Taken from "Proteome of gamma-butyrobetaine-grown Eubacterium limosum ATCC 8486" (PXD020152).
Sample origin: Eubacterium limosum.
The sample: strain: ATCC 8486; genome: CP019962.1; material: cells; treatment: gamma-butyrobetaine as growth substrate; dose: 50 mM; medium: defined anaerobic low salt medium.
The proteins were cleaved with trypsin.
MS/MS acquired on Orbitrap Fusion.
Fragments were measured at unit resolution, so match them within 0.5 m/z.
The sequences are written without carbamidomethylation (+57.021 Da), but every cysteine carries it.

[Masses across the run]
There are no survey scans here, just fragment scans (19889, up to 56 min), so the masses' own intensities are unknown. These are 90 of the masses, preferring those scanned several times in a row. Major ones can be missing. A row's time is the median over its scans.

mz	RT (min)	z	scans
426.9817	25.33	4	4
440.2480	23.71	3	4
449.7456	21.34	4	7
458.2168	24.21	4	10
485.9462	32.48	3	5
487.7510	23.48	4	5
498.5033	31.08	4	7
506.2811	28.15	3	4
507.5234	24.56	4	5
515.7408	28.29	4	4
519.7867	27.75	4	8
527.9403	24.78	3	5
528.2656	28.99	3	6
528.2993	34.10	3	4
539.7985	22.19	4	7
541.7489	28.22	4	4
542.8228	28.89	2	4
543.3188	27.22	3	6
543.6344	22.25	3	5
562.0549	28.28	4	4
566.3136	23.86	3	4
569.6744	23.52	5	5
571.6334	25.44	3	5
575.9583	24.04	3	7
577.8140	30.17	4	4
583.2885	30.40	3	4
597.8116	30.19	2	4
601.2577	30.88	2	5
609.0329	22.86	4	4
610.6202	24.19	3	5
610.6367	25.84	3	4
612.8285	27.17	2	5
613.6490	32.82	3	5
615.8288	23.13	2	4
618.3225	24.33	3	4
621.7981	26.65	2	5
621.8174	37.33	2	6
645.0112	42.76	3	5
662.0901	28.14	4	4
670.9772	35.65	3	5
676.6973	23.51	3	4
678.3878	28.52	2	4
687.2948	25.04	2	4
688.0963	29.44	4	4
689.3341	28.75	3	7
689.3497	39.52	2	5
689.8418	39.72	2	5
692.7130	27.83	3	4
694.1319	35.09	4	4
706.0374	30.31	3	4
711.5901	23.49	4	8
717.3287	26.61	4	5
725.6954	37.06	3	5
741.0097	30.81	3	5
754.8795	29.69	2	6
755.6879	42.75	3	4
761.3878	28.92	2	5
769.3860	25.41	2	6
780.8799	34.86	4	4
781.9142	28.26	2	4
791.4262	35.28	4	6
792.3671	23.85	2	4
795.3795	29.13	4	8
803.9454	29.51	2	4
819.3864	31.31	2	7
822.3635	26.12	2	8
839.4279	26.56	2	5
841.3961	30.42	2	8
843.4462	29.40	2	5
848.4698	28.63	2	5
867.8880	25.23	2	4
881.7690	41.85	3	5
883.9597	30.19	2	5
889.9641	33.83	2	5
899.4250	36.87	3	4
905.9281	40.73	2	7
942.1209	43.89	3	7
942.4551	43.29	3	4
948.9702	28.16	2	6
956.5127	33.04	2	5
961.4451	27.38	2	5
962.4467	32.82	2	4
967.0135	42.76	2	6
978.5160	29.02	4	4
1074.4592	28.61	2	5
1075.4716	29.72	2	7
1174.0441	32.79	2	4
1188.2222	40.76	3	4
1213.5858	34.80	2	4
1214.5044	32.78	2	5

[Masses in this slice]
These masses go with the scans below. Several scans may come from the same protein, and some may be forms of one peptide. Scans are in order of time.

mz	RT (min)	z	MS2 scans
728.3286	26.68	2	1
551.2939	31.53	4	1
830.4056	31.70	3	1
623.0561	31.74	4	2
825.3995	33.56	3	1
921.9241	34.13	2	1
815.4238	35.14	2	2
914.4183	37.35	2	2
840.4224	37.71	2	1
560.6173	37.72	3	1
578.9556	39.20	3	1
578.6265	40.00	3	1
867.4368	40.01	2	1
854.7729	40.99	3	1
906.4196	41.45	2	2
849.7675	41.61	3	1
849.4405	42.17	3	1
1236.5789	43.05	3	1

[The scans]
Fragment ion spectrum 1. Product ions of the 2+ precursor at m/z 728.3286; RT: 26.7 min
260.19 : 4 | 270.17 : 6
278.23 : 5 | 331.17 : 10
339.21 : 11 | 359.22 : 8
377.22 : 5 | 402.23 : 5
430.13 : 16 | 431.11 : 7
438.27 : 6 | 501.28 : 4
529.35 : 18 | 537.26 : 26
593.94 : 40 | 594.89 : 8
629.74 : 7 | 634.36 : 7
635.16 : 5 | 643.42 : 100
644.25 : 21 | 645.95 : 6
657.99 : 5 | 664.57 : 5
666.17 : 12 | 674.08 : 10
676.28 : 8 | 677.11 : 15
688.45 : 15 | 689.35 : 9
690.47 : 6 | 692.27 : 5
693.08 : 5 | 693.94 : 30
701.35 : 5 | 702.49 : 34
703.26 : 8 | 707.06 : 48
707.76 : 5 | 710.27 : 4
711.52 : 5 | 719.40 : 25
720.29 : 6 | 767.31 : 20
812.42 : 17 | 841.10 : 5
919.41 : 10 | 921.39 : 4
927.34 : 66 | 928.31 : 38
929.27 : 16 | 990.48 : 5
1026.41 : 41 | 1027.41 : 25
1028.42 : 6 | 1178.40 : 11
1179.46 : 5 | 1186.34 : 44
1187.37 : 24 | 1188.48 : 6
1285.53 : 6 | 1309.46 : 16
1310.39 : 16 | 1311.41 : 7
Marked peaks: 278.23 is y2, 377.22 is y3, 537.26 is y4, 666.17 is y5, 767.31 is y6, 927.34 is y7, 1026.41 is y8, 1186.34 is y9, 593.94 is y9++, 1285.53 is y10, 643.42 is y10++, 270.17 is b3, 430.13 is b4, 529.35 is b5, 919.41 is b8, 1178.40 is b10, 1309.46 is b11, 260.19 is y2-H2O, 359.22 is y3-H2O, 402.23 is a4, 501.28 is a5, 719.40 is prec-H2O++, 928.31 is y7 M+1, 1027.41 is y8 M+1, 1179.46 is b10 M+1, 1187.37 is y9 M+1, 1310.39 is b11 M+1
Suggested sequence: VAVCVCTECVMK
Confidence in the match: 99%
Close rivals: none close
Protein: NAD(P)H-dependent oxidoreductase subunit E (B2M23_19315, A0AAC9QXI3)

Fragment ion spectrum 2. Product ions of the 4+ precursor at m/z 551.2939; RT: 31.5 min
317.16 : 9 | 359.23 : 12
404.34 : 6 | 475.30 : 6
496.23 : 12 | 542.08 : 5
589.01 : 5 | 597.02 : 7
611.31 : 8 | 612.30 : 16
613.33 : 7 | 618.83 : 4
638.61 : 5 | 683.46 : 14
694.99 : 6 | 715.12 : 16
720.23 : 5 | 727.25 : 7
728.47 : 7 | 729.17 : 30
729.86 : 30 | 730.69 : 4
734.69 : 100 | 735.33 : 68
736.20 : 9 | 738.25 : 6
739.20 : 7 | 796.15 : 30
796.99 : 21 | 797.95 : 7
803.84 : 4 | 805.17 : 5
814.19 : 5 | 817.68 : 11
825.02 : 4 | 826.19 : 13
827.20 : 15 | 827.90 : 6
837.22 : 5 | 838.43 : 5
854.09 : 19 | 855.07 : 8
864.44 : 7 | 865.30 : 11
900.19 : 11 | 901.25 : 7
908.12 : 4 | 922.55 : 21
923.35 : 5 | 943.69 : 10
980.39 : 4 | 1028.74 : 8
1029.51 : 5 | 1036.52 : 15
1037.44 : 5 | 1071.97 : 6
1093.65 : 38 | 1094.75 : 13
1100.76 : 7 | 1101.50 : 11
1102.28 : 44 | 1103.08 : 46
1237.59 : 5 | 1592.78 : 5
Marked peaks: -
Suggested sequence: unassigned

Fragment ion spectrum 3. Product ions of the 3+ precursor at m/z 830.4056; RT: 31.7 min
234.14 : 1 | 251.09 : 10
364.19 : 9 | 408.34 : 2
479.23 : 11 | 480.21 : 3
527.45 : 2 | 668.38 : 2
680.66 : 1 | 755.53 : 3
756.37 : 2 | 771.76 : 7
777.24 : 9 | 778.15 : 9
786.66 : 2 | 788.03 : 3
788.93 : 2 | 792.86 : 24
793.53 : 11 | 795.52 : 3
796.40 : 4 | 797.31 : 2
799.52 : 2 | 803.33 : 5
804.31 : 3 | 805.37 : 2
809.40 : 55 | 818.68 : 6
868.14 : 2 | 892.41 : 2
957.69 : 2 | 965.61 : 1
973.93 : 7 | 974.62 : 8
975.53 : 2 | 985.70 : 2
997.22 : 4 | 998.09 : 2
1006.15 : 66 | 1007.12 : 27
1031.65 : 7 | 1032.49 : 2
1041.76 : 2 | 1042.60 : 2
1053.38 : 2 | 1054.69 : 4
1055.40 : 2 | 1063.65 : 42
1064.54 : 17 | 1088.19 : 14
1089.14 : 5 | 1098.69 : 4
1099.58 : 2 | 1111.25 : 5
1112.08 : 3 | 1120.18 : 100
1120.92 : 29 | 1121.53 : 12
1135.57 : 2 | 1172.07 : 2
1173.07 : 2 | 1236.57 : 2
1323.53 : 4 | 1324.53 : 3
Marked peaks: 668.38 is y5, 755.53 is y6, 892.41 is y7, 1236.57 is y10, 1323.53 is y11, 1006.15 is y17++, 1063.65 is y18++, 1120.18 is y19++, 792.86 is y20+++, 251.09 is b2, 364.19 is b3, 479.23 is b4, 1041.76 is b18++, 1098.69 is b19++, 480.21 is b4 M+1, 756.37 is y6 M+1, 1324.53 is y11 M+1
Suggested sequence: IHIDPCVM[Oxidation]ALSTENHSFLNFK
Confidence in the match: 99%
Close rivals: none close
Protein: Methylcorrinoid:tetrahydrofolate methyltransferase (mtqA, P0DX08)

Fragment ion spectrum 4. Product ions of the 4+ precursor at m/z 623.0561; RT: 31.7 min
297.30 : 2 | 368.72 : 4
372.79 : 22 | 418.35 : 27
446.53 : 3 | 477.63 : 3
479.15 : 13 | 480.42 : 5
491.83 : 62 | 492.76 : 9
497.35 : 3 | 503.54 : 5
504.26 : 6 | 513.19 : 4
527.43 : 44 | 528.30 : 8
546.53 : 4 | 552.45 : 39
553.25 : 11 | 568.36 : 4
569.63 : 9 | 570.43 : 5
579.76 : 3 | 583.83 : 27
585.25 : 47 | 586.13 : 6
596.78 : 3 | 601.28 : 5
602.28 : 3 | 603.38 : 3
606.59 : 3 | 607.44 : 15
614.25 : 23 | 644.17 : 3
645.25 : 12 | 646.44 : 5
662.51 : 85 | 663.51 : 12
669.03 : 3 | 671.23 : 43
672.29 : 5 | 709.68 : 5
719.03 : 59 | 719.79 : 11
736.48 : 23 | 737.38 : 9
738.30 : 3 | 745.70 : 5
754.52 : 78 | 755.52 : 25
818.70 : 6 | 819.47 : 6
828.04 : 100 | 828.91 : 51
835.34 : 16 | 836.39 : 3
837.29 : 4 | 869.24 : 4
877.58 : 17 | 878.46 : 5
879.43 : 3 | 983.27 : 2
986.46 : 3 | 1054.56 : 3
Marked peaks: 662.51 is y11++, 719.03 is y12++, 754.52 is y13++, 828.04 is y14++, 552.45 is y14+++, 877.58 is y15++, 671.23 is y17+++, 479.15 is b4, 736.48 is b6, 835.34 is b7, 418.35 is b7++, 491.83 is b8++, 527.43 is b9++, 583.83 is b10++, 737.38 is b6 M+1, 836.39 is b7 M+1
Suggested sequence: IHIDPCVM[Oxidation]ALSTENHSFLNFK
Confidence in the match: 99%
Close rivals: none close
Protein: Methylcorrinoid:tetrahydrofolate methyltransferase (mtqA, P0DX08)

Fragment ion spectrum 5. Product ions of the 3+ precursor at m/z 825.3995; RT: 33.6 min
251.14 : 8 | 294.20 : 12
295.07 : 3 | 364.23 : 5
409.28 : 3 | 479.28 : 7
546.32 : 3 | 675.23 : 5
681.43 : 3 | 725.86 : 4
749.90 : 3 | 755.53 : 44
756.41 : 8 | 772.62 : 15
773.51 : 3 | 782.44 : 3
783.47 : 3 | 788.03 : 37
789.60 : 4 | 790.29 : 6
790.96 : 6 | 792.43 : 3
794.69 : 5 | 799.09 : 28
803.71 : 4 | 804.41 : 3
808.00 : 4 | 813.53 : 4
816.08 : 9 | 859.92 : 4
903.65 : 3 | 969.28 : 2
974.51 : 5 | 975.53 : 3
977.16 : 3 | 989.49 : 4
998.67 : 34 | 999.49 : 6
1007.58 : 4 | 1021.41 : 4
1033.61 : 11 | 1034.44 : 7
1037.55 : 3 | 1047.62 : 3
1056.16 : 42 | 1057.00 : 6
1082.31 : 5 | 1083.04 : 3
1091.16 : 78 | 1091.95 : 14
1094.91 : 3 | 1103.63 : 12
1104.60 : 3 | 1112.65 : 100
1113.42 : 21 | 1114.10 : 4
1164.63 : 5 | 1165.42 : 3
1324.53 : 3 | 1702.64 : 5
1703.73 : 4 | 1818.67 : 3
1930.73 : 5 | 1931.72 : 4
Compared with scan 3, the neutral mass is about 15.02 Da lighter. Recurring here: scan 3's b2, b3 and b4. Shifted by that mass, divided by the ion's charge: that scan's b19++ to 1091.16, y17++ to 998.67, y18++ to 1056.16, y19++ to 1112.65, y20+++ to 788.03.
Marked peaks: 294.20 is y2, 409.28 is y3, 1007.58 is y8, 1324.53 is y11, 998.67 is y17++, 1056.16 is y18++, 1112.65 is y19++, 788.03 is y20+++, 251.14 is b2, 364.23 is b3, 479.28 is b4, 1037.55 is b9, 859.92 is b15++, 903.65 is b16++, 977.16 is b17++, 1033.61 is b18++, 1091.16 is b19++, 1164.63 is b20++, 1103.63 is y19-H2O++
Suggested sequence: IHIDPCVMALSTENHSFLN[Deamidated]FK
Confidence in the match: 98%
Close rivals: none close
Protein: Methylcorrinoid:tetrahydrofolate methyltransferase (mtqA, P0DX08)

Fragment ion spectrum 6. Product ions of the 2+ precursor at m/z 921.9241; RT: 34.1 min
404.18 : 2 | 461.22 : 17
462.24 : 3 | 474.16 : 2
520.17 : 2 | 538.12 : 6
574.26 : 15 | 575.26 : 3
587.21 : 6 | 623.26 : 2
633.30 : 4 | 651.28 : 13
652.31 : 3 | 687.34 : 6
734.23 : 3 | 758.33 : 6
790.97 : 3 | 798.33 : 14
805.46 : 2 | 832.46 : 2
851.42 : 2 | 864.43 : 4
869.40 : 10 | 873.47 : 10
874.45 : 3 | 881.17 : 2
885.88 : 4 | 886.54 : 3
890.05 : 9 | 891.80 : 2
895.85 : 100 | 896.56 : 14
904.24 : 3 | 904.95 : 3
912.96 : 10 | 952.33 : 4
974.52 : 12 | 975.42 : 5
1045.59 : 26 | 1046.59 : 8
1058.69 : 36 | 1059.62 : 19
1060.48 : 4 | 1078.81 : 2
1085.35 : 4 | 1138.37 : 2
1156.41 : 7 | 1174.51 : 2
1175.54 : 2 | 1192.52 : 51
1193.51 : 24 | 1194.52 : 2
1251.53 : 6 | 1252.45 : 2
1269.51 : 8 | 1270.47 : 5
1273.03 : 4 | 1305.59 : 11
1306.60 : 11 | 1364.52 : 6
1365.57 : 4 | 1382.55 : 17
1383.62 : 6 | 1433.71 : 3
Marked peaks: 404.18 is y3, 461.22 is y4, 574.26 is y5, 687.34 is y6, 758.33 is y7, 873.47 is y8, 974.52 is y9, 1045.59 is y10, 1192.52 is y11, 1305.59 is y12, 1433.71 is y14, 790.97 is y15++, 864.43 is y16++, 538.12 is b5, 651.28 is b6, 798.33 is b7, 869.40 is b8, 1085.35 is b10, 1156.41 is b11, 1269.51 is b12, 1382.55 is b13, 1174.51 is y11-H2O, 520.17 is b5-H2O, 633.30 is b6-H2O, 851.42 is b8-H2O, 952.33 is b9-H2O, 1138.37 is b11-H2O, 1251.53 is b12-H2O, 1364.52 is b13-H2O, 623.26 is a6, 912.96 is prec-H2O++, 462.24 is y4 M+1, 575.26 is y5 M+1, 652.31 is b6 M+1, 874.45 is y8 M+1, 975.42 is y9 M+1, 1046.59 is y10 M+1, 1193.51 is y11 M+1, 1252.45 is b12-H2O M+1, 1270.47 is b12 M+1, 1306.60 is y12 M+1, 1365.57 is b13-H2O M+1, 1383.62 is b13 M+1
Suggested sequence: DM[Oxidation]M[Oxidation]GAIFATDALLGNDR
Confidence in the match: 99%
Close rivals: none close
Protein: Methylcorrinoid:tetrahydrofolate methyltransferase (mtqA, P0DX08)

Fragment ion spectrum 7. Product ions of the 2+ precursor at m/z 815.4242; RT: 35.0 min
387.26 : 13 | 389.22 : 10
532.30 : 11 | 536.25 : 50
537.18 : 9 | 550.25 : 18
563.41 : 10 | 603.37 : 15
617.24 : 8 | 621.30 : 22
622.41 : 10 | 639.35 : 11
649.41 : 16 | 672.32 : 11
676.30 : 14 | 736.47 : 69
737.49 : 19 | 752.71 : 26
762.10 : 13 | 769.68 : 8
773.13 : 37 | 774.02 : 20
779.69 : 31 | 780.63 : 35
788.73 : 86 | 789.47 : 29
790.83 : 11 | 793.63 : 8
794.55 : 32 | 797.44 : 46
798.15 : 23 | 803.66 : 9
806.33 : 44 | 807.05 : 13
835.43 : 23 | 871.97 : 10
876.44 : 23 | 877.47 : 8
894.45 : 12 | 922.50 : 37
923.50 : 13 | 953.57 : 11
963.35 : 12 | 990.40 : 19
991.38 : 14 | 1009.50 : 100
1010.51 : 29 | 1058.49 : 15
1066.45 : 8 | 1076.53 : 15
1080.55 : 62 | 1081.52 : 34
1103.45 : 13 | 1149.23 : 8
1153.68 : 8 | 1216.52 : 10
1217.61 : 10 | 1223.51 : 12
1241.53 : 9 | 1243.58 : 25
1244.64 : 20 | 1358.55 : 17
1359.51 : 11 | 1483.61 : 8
Marked peaks: 389.22 is y3, 536.25 is y4, 649.41 is y5, 835.43 is y7, 922.50 is y8, 1009.50 is y9, 1080.55 is y10, 1243.58 is y11, 1358.55 is y12, 387.26 is b4, 550.25 is b5, 621.30 is b6, 894.45 is b9, 1241.53 is b12, 1483.61 is b14, 876.44 is b9-H2O, 963.35 is b10-H2O, 1076.53 is b11-H2O, 1223.51 is b12-H2O, 1066.45 is a11, 736.47 is y6 or y13++, 806.33 is prec-H2O++, 537.18 is y4 M+1, 877.47 is b9-H2O M+1, 923.50 is y8 M+1, 1010.51 is y9 M+1, 1081.52 is y10 M+1, 1244.64 is y11 M+1, 1359.51 is y12 M+1
Suggested sequence: TGLDYASSVSIFIEK
Confidence in the match: 99%
Close rivals: none close
Protein: Uncharacterized protein (B2M23_01140, A0AAC9QRK0)

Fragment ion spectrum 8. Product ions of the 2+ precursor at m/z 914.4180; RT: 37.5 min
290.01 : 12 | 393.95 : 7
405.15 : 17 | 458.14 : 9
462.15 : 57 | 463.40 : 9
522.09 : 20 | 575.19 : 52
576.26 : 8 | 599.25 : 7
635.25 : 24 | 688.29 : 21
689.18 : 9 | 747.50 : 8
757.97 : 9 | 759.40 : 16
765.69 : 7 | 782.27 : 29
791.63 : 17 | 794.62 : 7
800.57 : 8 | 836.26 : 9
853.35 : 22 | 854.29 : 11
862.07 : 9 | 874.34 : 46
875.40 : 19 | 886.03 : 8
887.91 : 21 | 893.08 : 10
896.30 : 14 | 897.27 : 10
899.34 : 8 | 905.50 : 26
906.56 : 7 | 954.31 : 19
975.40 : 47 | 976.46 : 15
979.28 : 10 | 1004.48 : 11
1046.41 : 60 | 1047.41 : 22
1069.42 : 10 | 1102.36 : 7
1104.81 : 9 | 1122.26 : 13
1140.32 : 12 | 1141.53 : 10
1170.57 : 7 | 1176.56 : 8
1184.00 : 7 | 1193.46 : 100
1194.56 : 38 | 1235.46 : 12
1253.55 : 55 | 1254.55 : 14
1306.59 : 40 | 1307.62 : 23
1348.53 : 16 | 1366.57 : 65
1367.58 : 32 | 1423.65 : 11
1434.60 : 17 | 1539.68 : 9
Marked peaks: 290.01 is y2, 405.15 is y3, 462.15 is y4, 575.19 is y5, 688.29 is y6, 759.40 is y7, 874.34 is y8, 975.40 is y9, 1046.41 is y10, 1193.46 is y11, 1306.59 is y12, 1434.60 is y14, 393.95 is b3, 522.09 is b5, 635.25 is b6, 782.27 is b7, 853.35 is b8, 954.31 is b9, 1069.42 is b10, 1140.32 is b11, 1253.55 is b12, 1366.57 is b13, 1423.65 is b14, 1176.56 is y11-NH3, 1235.46 is b12-H2O, 1348.53 is b13-H2O, 905.50 is prec-H2O++, 576.26 is y5 M+1, 689.18 is y6 M+1, 854.29 is b8 M+1, 875.40 is y8 M+1, 976.46 is y9 M+1, 1047.41 is y10 M+1, 1194.56 is y11 M+1, 1254.55 is b12 M+1, 1307.62 is y12 M+1, 1367.58 is b13 M+1
Suggested sequence: DMM[Oxidation]GAIFATDALLGN[Deamidated]DR
Confidence in the match: 80%
Close rivals: DM[Oxidation]MGAIFATDALLGN[Deamidated]DR - 15%
The doubt is over which residue is modified.
Protein: Methylcorrinoid:tetrahydrofolate methyltransferase (mtqA, P0DX08)

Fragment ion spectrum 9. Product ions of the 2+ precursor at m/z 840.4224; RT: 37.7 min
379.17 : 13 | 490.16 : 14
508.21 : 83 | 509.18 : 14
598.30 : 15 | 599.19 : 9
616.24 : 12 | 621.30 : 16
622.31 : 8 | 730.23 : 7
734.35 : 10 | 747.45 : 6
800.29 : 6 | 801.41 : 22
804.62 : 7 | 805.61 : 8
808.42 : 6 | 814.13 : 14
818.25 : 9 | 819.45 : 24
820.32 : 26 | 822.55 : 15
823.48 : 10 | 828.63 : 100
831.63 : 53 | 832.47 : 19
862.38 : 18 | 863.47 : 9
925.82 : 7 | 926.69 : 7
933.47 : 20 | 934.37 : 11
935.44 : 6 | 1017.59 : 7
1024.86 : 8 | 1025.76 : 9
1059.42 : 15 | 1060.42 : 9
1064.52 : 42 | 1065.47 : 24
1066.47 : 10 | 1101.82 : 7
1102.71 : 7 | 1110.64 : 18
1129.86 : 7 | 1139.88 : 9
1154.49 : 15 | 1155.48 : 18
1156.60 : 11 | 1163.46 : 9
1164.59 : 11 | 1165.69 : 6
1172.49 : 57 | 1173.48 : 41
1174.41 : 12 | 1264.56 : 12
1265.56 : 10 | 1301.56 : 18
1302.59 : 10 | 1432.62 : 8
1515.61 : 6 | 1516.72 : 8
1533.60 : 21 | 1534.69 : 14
Marked peaks: 379.17 is y3, 508.21 is y4, 621.30 is y5, 734.35 is y6, 862.38 is y7, 933.47 is y8, 1064.52 is y9, 1163.46 is y10, 1264.56 is y11, 616.24 is b6, 747.45 is b7, 818.25 is b8, 1059.42 is b10, 1172.49 is b11, 1301.56 is b12, 1432.62 is b13, 1533.60 is b14, 490.16 is y4-H2O, 598.30 is b6-H2O, 730.23 is b7-NH3, 800.29 is b8-H2O, 1154.49 is b11-H2O, 1155.48 is b11-NH3, 1515.61 is b14-H2O, 1516.72 is b14-NH3, 831.63 is prec-H2O++, 509.18 is y4 M+1, 622.31 is y5 M+1, 863.47 is y7 M+1, 934.37 is y8 M+1, 1060.42 is b10 M+1, 1065.47 is y9 M+1, 1156.60 is b11-NH3 M+1, 1173.48 is b11 M+1, 1265.56 is y11 M+1, 1302.59 is b12 M+1, 1534.69 is b14 M+1
Suggested sequence: ANTETVMAQILEMTK
Confidence in the match: 99%
Close rivals: none close
Protein: NAD(P)H-dependent oxidoreductase subunit E (B2M23_19315, A0AAC9QXI3)

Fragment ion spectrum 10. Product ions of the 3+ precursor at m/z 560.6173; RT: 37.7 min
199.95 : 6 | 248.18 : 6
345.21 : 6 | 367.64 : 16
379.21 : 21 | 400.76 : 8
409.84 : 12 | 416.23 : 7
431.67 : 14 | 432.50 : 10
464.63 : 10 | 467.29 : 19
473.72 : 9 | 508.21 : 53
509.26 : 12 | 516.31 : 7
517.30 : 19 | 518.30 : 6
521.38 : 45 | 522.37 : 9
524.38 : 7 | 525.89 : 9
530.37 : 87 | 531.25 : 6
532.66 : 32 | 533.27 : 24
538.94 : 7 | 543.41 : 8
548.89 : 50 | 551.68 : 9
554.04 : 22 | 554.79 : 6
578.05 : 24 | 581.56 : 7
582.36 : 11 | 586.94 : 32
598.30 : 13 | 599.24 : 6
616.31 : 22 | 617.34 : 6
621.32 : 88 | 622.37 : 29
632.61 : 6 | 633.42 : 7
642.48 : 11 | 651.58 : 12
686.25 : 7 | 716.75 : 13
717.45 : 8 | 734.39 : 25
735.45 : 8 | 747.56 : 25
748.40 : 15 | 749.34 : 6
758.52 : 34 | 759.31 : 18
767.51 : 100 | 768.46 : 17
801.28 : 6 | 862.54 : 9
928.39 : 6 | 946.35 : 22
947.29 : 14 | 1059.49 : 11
The same neutral mass as scan 9, at another charge and at about the same time. The peaks in common include scan 9's b6, b10, y3, y4, y5, y6 and y7.
Marked peaks: 248.18 is y2, 379.21 is y3, 508.21 is y4, 621.32 is y5, 734.39 is y6, 862.54 is y7, 431.67 is y7++, 467.29 is y8++, 532.66 is y9++, 582.36 is y10++, 416.23 is b4, 517.30 is b5, 616.31 is b6, 409.84 is b8++, 946.35 is b9, 473.72 is b9++, 1059.49 is b10, 530.37 is b10++, 586.94 is b11++, 651.58 is b12++, 716.75 is b13++, 767.51 is b14++, 598.30 is b6-H2O, 400.76 is b8-H2O++, 928.39 is b9-H2O, 521.38 is b10-H2O++, 578.05 is b11-H2O++, 642.48 is b12-H2O++, 758.52 is b14-H2O++, 509.26 is y4 M+1, 518.30 is b5 M+1, 617.34 is b6 M+1, 622.37 is y5 M+1, 735.45 is y6 M+1, 947.29 is b9 M+1
Suggested sequence: ANTETVMAQILEMTK
Confidence in the match: 99%
Close rivals: none close
Protein: NAD(P)H-dependent oxidoreductase subunit E (B2M23_19315, A0AAC9QXI3)

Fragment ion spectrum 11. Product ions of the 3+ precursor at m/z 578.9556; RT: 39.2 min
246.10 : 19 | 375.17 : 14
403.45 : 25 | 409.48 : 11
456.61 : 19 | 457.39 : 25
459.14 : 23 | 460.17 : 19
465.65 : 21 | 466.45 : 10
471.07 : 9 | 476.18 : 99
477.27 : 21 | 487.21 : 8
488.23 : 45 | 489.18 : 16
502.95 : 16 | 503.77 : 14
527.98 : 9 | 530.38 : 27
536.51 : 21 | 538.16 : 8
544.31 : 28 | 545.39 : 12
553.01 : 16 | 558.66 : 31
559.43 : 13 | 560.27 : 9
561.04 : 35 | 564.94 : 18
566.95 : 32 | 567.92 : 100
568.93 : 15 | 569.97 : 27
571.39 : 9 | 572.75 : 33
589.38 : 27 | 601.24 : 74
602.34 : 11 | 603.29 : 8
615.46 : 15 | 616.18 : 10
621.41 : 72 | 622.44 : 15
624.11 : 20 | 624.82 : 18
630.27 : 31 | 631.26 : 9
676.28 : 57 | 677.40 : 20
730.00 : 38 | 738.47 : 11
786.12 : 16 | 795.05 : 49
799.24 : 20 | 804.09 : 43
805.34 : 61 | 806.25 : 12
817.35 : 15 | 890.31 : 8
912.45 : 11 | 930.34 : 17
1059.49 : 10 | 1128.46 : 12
Marked peaks: 246.10 is y2, 476.18 is y4, 589.38 is y5, 676.28 is y6, 805.34 is y7, 567.92 is y10++, 624.82 is y11++, 738.47 is y13++, 804.09 is y14++, 375.17 is b4, 488.23 is b5, 601.24 is b6, 817.35 is b8, 409.48 is b8++, 930.34 is b9, 465.65 is b9++, 1059.49 is b10, 530.38 is b10++, 630.27 is b12++, 795.05 is b15++, 459.14 is y4-NH3, 912.45 is b9-H2O, 1128.46 is b11-H2O, 564.94 is b11-H2O++, 621.41 is b12-H2O++, 477.27 is y4 M+1, 489.18 is b5 M+1, 602.34 is b6 M+1, 677.40 is y6 M+1, 806.25 is y7 M+1
Suggested sequence: GAMDIIESIESLN[Deamidated]DVK
Confidence in the match: 95%
Close rivals: none close
Protein: NAD(P)H-dependent oxidoreductase subunit E (B2M23_19315, A0AAC9QXI3)

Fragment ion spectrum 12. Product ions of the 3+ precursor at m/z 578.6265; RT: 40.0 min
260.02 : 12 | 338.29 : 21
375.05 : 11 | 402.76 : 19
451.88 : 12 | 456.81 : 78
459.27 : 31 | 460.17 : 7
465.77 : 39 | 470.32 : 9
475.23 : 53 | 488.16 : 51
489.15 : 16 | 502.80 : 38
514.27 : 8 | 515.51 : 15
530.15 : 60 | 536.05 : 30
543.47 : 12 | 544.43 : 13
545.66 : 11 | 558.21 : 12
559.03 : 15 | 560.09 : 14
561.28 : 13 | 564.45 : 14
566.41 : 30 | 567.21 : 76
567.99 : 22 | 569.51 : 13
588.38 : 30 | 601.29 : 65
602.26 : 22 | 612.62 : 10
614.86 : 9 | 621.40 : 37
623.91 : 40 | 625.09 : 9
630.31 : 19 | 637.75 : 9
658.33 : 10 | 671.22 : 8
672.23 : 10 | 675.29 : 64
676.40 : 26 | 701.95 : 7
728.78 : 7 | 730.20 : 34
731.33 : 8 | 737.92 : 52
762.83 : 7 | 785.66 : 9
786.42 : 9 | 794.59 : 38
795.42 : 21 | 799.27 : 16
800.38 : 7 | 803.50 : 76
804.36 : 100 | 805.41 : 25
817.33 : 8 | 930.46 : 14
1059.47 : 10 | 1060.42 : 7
Against scan 11, this peptide measures about 0.99 Da lighter. Recurring here: that scan's b6, b8, b9, b9++, b10, b10++, b12++ and b15++.
Marked peaks: 475.23 is y4, 588.38 is y5, 675.29 is y6, 338.29 is y6++, 804.36 is y7, 402.76 is y7++, 459.27 is y8++, 502.80 is y9++, 567.21 is y10++, 623.91 is y11++, 737.92 is y13++, 803.50 is y14++, 260.02 is b3, 375.05 is b4, 488.16 is b5, 601.29 is b6, 730.20 is b7, 817.33 is b8, 930.46 is b9, 465.77 is b9++, 1059.47 is b10, 530.15 is b10++, 630.31 is b12++, 794.59 is b15++, 658.33 is y6-NH3, 728.78 is y13-H2O++, 456.81 is b9-H2O++, 621.40 is b12-H2O++, 489.15 is b5 M+1, 602.26 is b6 M+1, 676.40 is y6 M+1, 731.33 is b7 M+1, 805.41 is y7 M+1, 1060.42 is b10 M+1
Suggested sequence: GAMDIIESIESLNDVK
Confidence in the match: 99%
Close rivals: none close
Protein: NAD(P)H-dependent oxidoreductase subunit E (B2M23_19315, A0AAC9QXI3)

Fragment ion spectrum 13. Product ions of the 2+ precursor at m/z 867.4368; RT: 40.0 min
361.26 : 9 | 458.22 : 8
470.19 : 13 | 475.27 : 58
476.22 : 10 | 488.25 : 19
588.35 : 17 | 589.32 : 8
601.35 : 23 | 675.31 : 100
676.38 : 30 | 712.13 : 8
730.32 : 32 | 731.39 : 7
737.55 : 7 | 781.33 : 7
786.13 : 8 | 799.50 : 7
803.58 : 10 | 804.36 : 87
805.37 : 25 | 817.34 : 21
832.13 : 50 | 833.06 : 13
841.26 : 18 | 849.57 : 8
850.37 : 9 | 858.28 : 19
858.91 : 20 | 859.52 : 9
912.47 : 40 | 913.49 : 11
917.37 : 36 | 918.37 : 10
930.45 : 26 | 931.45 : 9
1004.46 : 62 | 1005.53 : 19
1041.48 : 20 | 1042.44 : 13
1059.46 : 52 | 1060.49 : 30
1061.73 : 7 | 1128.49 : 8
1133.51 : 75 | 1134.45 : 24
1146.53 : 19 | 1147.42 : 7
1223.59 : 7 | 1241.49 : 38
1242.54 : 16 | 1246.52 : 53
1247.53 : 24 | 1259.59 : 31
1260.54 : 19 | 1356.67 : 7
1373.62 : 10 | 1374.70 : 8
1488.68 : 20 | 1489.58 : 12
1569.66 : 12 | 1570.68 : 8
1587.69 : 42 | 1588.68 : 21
The same neutral mass as scan 12, at another charge and at about the same time. The peaks in common include that scan's b8, b9, b10, y4, y5, y6, y7 and y14++.
Marked peaks: 361.26 is y3, 475.27 is y4, 588.35 is y5, 675.31 is y6, 804.36 is y7, 917.37 is y8, 1004.46 is y9, 1133.51 is y10, 1246.52 is y11, 803.58 is y14++, 488.25 is b5, 601.35 is b6, 730.32 is b7, 817.34 is b8, 930.45 is b9, 1059.46 is b10, 1146.53 is b11, 1259.59 is b12, 1373.62 is b13, 1488.68 is b14, 1587.69 is b15, 458.22 is y4-NH3, 470.19 is b5-H2O, 799.50 is b8-H2O, 912.47 is b9-H2O, 1041.48 is b10-H2O, 1128.49 is b11-H2O, 1241.49 is b12-H2O, 1356.67 is b13-NH3, 1569.66 is b15-H2O, 858.28 is prec-H2O++, 476.22 is y4 M+1, 589.32 is y5 M+1, 676.38 is y6 M+1, 731.39 is b7 M+1, 805.37 is y7 M+1, 913.49 is b9-H2O M+1, 918.37 is y8 M+1, 931.45 is b9 M+1, 1005.53 is y9 M+1, 1042.44 is b10-H2O M+1, 1060.49 is b10 M+1, 1134.45 is y10 M+1, 1147.42 is b11 M+1, 1242.54 is b12-H2O M+1, 1247.53 is y11 M+1, 1260.54 is b12 M+1, 1374.70 is b13 M+1, 1489.58 is b14 M+1, 1588.68 is b15 M+1
Suggested sequence: GAMDIIESIESLNDVK
Confidence in the match: 99%
Close rivals: none close
Protein: NAD(P)H-dependent oxidoreductase subunit E (B2M23_19315, A0AAC9QXI3)

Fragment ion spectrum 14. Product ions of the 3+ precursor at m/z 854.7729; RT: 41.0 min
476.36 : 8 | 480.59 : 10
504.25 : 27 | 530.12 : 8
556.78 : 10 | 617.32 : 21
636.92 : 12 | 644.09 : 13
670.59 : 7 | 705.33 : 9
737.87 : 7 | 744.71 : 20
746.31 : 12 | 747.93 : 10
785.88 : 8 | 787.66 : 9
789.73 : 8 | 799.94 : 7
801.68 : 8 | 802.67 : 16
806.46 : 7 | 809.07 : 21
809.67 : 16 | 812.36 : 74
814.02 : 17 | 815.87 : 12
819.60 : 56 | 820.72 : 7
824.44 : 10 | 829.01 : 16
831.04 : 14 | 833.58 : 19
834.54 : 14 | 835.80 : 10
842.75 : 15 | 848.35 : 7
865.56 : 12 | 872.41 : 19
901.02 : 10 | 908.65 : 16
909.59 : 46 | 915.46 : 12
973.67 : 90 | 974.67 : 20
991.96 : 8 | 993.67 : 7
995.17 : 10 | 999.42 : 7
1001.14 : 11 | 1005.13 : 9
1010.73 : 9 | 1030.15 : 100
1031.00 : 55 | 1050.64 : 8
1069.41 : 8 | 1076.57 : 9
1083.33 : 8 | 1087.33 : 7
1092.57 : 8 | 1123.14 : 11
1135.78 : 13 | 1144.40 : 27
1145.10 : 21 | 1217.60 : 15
Marked peaks: 809.07 is y14++, 865.56 is y15++, 1144.40 is y20++, 1217.60 is y21++, 812.36 is y21+++, 746.31 is b7, 802.67 is b15++, 799.94 is y14-H2O++, 504.25 is y4 or b5, 617.32 is y5 or b6, 973.67 is y17++ or b18++, 1030.15 is y18++ or b19++
Suggested sequence: GAM[Oxidation]DIIESIESLNDVKDVLELSR
Confidence in the match: 99%
Close rivals: none close
Protein: NAD(P)H-dependent oxidoreductase subunit E (B2M23_19315, A0AAC9QXI3)

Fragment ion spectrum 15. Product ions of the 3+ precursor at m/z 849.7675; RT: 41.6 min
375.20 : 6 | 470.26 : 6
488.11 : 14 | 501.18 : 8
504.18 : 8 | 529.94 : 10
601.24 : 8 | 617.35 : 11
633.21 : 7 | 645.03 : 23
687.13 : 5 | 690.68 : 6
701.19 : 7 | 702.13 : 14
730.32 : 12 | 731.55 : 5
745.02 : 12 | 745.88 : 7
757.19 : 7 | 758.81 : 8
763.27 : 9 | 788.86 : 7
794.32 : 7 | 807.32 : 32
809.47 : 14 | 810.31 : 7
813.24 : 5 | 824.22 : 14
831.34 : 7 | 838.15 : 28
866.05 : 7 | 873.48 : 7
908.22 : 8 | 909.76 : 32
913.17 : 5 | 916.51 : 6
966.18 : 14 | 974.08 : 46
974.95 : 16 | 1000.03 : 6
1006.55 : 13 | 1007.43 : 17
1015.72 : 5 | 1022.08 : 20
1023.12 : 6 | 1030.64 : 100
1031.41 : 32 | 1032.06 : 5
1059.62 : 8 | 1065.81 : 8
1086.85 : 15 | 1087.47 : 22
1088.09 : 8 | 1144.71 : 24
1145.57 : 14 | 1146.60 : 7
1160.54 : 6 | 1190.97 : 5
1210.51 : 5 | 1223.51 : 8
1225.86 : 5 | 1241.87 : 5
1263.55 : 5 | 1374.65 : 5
Compared with scan 11, this peptide measures about 812.44 Da heavier. The peaks in common include that scan's b5, b6 and b10. Shifted by that mass, divided by the ion's charge: scan 11's y10++ to 974.08 (y17++ here), y11++ to 1030.64 (y18++ here), y13++ to 1144.71 (y20++ here).
Marked peaks: 504.18 is y4, 617.35 is y5, 831.34 is y7, 529.94 is y9++, 645.03 is y11++, 745.02 is y13++, 809.47 is y14++, 866.05 is y15++, 909.76 is y16++, 974.08 is y17++, 1030.64 is y18++, 1144.71 is y20++, 807.32 is y21+++, 488.11 is b5, 601.24 is b6, 730.32 is b7, 1059.62 is b10, 1374.65 is b13, 916.51 is b17++, 966.18 is b18++, 470.26 is b5-H2O, 1086.85 is b20++ or y19++
Suggested sequence: GAMDIIESIESLN[Deamidated]DVKDVLELSR
Confidence in the match: 95%
Close rivals: none close
Protein: NAD(P)H-dependent oxidoreductase subunit E (B2M23_19315, A0AAC9QXI3)

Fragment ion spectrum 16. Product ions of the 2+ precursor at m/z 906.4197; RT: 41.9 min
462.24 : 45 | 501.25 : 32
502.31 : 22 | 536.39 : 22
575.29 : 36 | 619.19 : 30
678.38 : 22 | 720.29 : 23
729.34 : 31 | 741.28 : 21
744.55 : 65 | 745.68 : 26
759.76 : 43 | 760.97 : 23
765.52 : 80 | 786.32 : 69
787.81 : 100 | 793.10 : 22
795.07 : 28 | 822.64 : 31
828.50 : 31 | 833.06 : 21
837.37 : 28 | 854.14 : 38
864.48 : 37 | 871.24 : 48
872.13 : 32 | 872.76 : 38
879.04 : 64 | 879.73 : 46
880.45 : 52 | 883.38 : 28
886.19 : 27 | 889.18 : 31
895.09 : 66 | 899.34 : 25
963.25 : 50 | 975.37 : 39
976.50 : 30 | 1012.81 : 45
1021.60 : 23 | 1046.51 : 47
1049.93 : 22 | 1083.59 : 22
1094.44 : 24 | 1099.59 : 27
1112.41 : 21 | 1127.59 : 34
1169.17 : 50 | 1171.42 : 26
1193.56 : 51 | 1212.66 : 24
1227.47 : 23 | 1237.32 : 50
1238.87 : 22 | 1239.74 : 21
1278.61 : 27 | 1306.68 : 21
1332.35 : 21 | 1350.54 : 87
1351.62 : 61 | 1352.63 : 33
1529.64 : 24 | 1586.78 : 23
Marked peaks: 462.24 is y4, 575.29 is y5, 975.37 is y9, 1046.51 is y10, 1193.56 is y11, 1306.68 is y12, 619.19 is b6, 837.37 is b8, 1350.54 is b13, 741.28 is y7-H2O, 976.50 is y9 M+1, 1351.62 is b13 M+1
Suggested sequence: DMMGAIFATDALLGN[Deamidated]DR
Confidence in the match: 85%
Close rivals: none close
Protein: Methylcorrinoid:tetrahydrofolate methyltransferase (mtqA, P0DX08)

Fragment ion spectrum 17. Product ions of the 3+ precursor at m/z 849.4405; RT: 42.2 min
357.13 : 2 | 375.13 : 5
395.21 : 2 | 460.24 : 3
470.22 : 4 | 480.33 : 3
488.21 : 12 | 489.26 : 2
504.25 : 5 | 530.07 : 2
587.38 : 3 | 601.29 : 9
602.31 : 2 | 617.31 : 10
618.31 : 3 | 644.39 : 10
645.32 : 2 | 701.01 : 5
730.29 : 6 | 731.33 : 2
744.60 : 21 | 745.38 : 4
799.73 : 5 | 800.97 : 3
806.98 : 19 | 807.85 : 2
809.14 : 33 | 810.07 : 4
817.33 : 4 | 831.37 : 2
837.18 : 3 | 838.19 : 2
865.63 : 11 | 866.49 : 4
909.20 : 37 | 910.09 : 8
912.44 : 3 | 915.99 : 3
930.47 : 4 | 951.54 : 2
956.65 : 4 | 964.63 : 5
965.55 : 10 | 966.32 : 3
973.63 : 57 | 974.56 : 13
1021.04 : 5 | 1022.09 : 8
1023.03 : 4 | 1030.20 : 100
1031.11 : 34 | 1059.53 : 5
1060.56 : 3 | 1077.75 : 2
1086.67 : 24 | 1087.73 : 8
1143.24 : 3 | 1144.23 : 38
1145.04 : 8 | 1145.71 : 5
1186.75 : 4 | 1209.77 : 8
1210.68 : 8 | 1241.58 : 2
Compared with scan 15, this peptide measures about 0.98 Da lighter. Shared peaks include scan 15's y7, y13++, y14++, y15++, y17++, y18++, y20++ and y21+++.
Marked peaks: 504.25 is y4, 617.31 is y5, 831.37 is y7, 480.33 is y8++, 587.38 is y10++, 644.39 is y11++, 701.01 is y12++, 744.60 is y13++, 809.14 is y14++, 865.63 is y15++, 909.20 is y16++, 973.63 is y17++, 1030.20 is y18++, 1144.23 is y20++, 1209.77 is y21++, 806.98 is y21+++, 488.21 is b5, 601.29 is b6, 730.29 is b7, 817.33 is b8, 930.47 is b9, 1059.53 is b10, 915.99 is b17++, 965.55 is b18++, 1022.09 is b19++, 1143.24 is b21++, 1186.75 is b22++, 470.22 is b5-H2O, 912.44 is b9-H2O, 1241.58 is b12-H2O, 460.24 is a5, 1086.67 is b20++ or y19++, 489.26 is b5 M+1, 602.31 is b6 M+1, 618.31 is y5 M+1, 731.33 is b7 M+1, 1060.56 is b10 M+1
Suggested sequence: GAMDIIESIESLNDVKDVLELSR
Confidence in the match: 99%
Close rivals: none close
Protein: NAD(P)H-dependent oxidoreductase subunit E (B2M23_19315, A0AAC9QXI3)

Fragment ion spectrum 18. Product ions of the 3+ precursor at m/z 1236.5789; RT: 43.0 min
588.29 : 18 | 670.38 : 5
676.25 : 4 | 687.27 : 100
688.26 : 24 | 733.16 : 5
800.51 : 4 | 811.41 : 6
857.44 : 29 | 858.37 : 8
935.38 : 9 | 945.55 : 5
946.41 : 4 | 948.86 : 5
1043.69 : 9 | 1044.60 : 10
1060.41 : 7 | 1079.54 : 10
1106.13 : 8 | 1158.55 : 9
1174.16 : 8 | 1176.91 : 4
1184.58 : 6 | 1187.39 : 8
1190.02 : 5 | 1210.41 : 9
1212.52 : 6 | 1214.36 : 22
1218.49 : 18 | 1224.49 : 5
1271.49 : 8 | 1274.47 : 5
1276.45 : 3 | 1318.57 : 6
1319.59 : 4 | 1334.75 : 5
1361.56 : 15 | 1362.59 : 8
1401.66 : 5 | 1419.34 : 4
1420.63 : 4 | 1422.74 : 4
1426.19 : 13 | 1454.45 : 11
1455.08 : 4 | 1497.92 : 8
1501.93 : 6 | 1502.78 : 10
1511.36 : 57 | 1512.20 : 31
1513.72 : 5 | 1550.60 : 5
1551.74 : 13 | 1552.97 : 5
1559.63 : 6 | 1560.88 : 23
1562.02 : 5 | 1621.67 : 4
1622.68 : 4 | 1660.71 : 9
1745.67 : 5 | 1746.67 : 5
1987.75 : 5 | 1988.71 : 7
Marked peaks: 687.27 is y6, 800.51 is y7, 857.44 is y8, 1158.55 is y11, 1318.57 is y12, 1621.67 is y15, 811.41 is y15++, 1174.16 is y21++, 1560.88 is y28++, 588.29 is b5, 945.55 is b8, 1060.41 is b9, 1361.56 is b12, 1745.67 is b15, 1079.54 is b19++, 1426.19 is b25++, 1454.45 is b26++, 1511.36 is b27++, 670.38 is y6-NH3, 1401.66 is y13-H2O, 1551.74 is y28-H2O++, 1043.69 is y10 or b18++, 688.26 is y6 M+1, 858.37 is y8 M+1, 946.41 is b8 M+1, 1319.59 is y12 M+1, 1362.59 is b12 M+1, 1622.68 is y15 M+1, 1746.67 is b15 M+1
Suggested sequence: M[Oxidation]DVLLPLFDDADPTWELVAMTCDN[Deamidated]AGIPNTVEK
Confidence in the match: 95%
Close rivals: none close
Protein: Methylcorrinoid:tetrahydrofolate methyltransferase (mtqA, P0DX08)

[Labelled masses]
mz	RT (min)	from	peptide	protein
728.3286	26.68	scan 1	VAVCVCTECVMK	NAD(P)H-dependent oxidoreductase subunit E (A0AAC9QXI3)
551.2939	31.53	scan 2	unknown	-
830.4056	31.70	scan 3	IHIDPCVM[Oxidation]ALSTENHSFLNFK	mtqA
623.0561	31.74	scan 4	IHIDPCVM[Oxidation]ALSTENHSFLNFK	mtqA
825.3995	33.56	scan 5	IHIDPCVMALSTENHSFLN[Deamidated]FK	mtqA
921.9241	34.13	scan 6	DM[Oxidation]M[Oxidation]GAIFATDALLGNDR	mtqA
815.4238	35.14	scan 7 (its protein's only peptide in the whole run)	TGLDYASSVSIFIEK	Uncharacterized protein (A0AAC9QRK0) (rests on one peptide)
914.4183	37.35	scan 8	DMM[Oxidation]GAIFATDALLGN[Deamidated]DR (site uncertain)	mtqA
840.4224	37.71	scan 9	ANTETVMAQILEMTK	NAD(P)H-dependent oxidoreductase subunit E (A0AAC9QXI3)
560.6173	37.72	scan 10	ANTETVMAQILEMTK	NAD(P)H-dependent oxidoreductase subunit E (A0AAC9QXI3)
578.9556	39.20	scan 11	GAMDIIESIESLN[Deamidated]DVK	NAD(P)H-dependent oxidoreductase subunit E (A0AAC9QXI3)
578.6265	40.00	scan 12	GAMDIIESIESLNDVK	NAD(P)H-dependent oxidoreductase subunit E (A0AAC9QXI3)
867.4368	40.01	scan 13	GAMDIIESIESLNDVK	NAD(P)H-dependent oxidoreductase subunit E (A0AAC9QXI3)
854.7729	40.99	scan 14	GAM[Oxidation]DIIESIESLNDVKDVLELSR	NAD(P)H-dependent oxidoreductase subunit E (A0AAC9QXI3)
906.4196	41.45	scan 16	DMMGAIFATDALLGN[Deamidated]DR	mtqA
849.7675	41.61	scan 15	GAMDIIESIESLN[Deamidated]DVKDVLELSR	NAD(P)H-dependent oxidoreductase subunit E (A0AAC9QXI3)
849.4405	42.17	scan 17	GAMDIIESIESLNDVKDVLELSR	NAD(P)H-dependent oxidoreductase subunit E (A0AAC9QXI3)
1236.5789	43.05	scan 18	M[Oxidation]DVLLPLFDDADPTWELVAMTCDN[Deamidated]AGIPNTVEK	mtqA

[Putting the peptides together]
- Scans 1, 9, 10, 11, 12, 13, 14, 15 and 17: 4 peptides of NAD(P)H-dependent oxidoreductase subunit E (B2M23_19315, A0AAC9QXI3). These scans cover residues 6-40 and 72-86 of its 86 residues.
- Scans 3, 4, 5, 6, 8, 16 and 18: 3 peptides of Methylcorrinoid:tetrahydrofolate methyltransferase (mtqA, P0DX08). These scans cover residues 105-137, 159-179 and 235-251 of its 271 residues.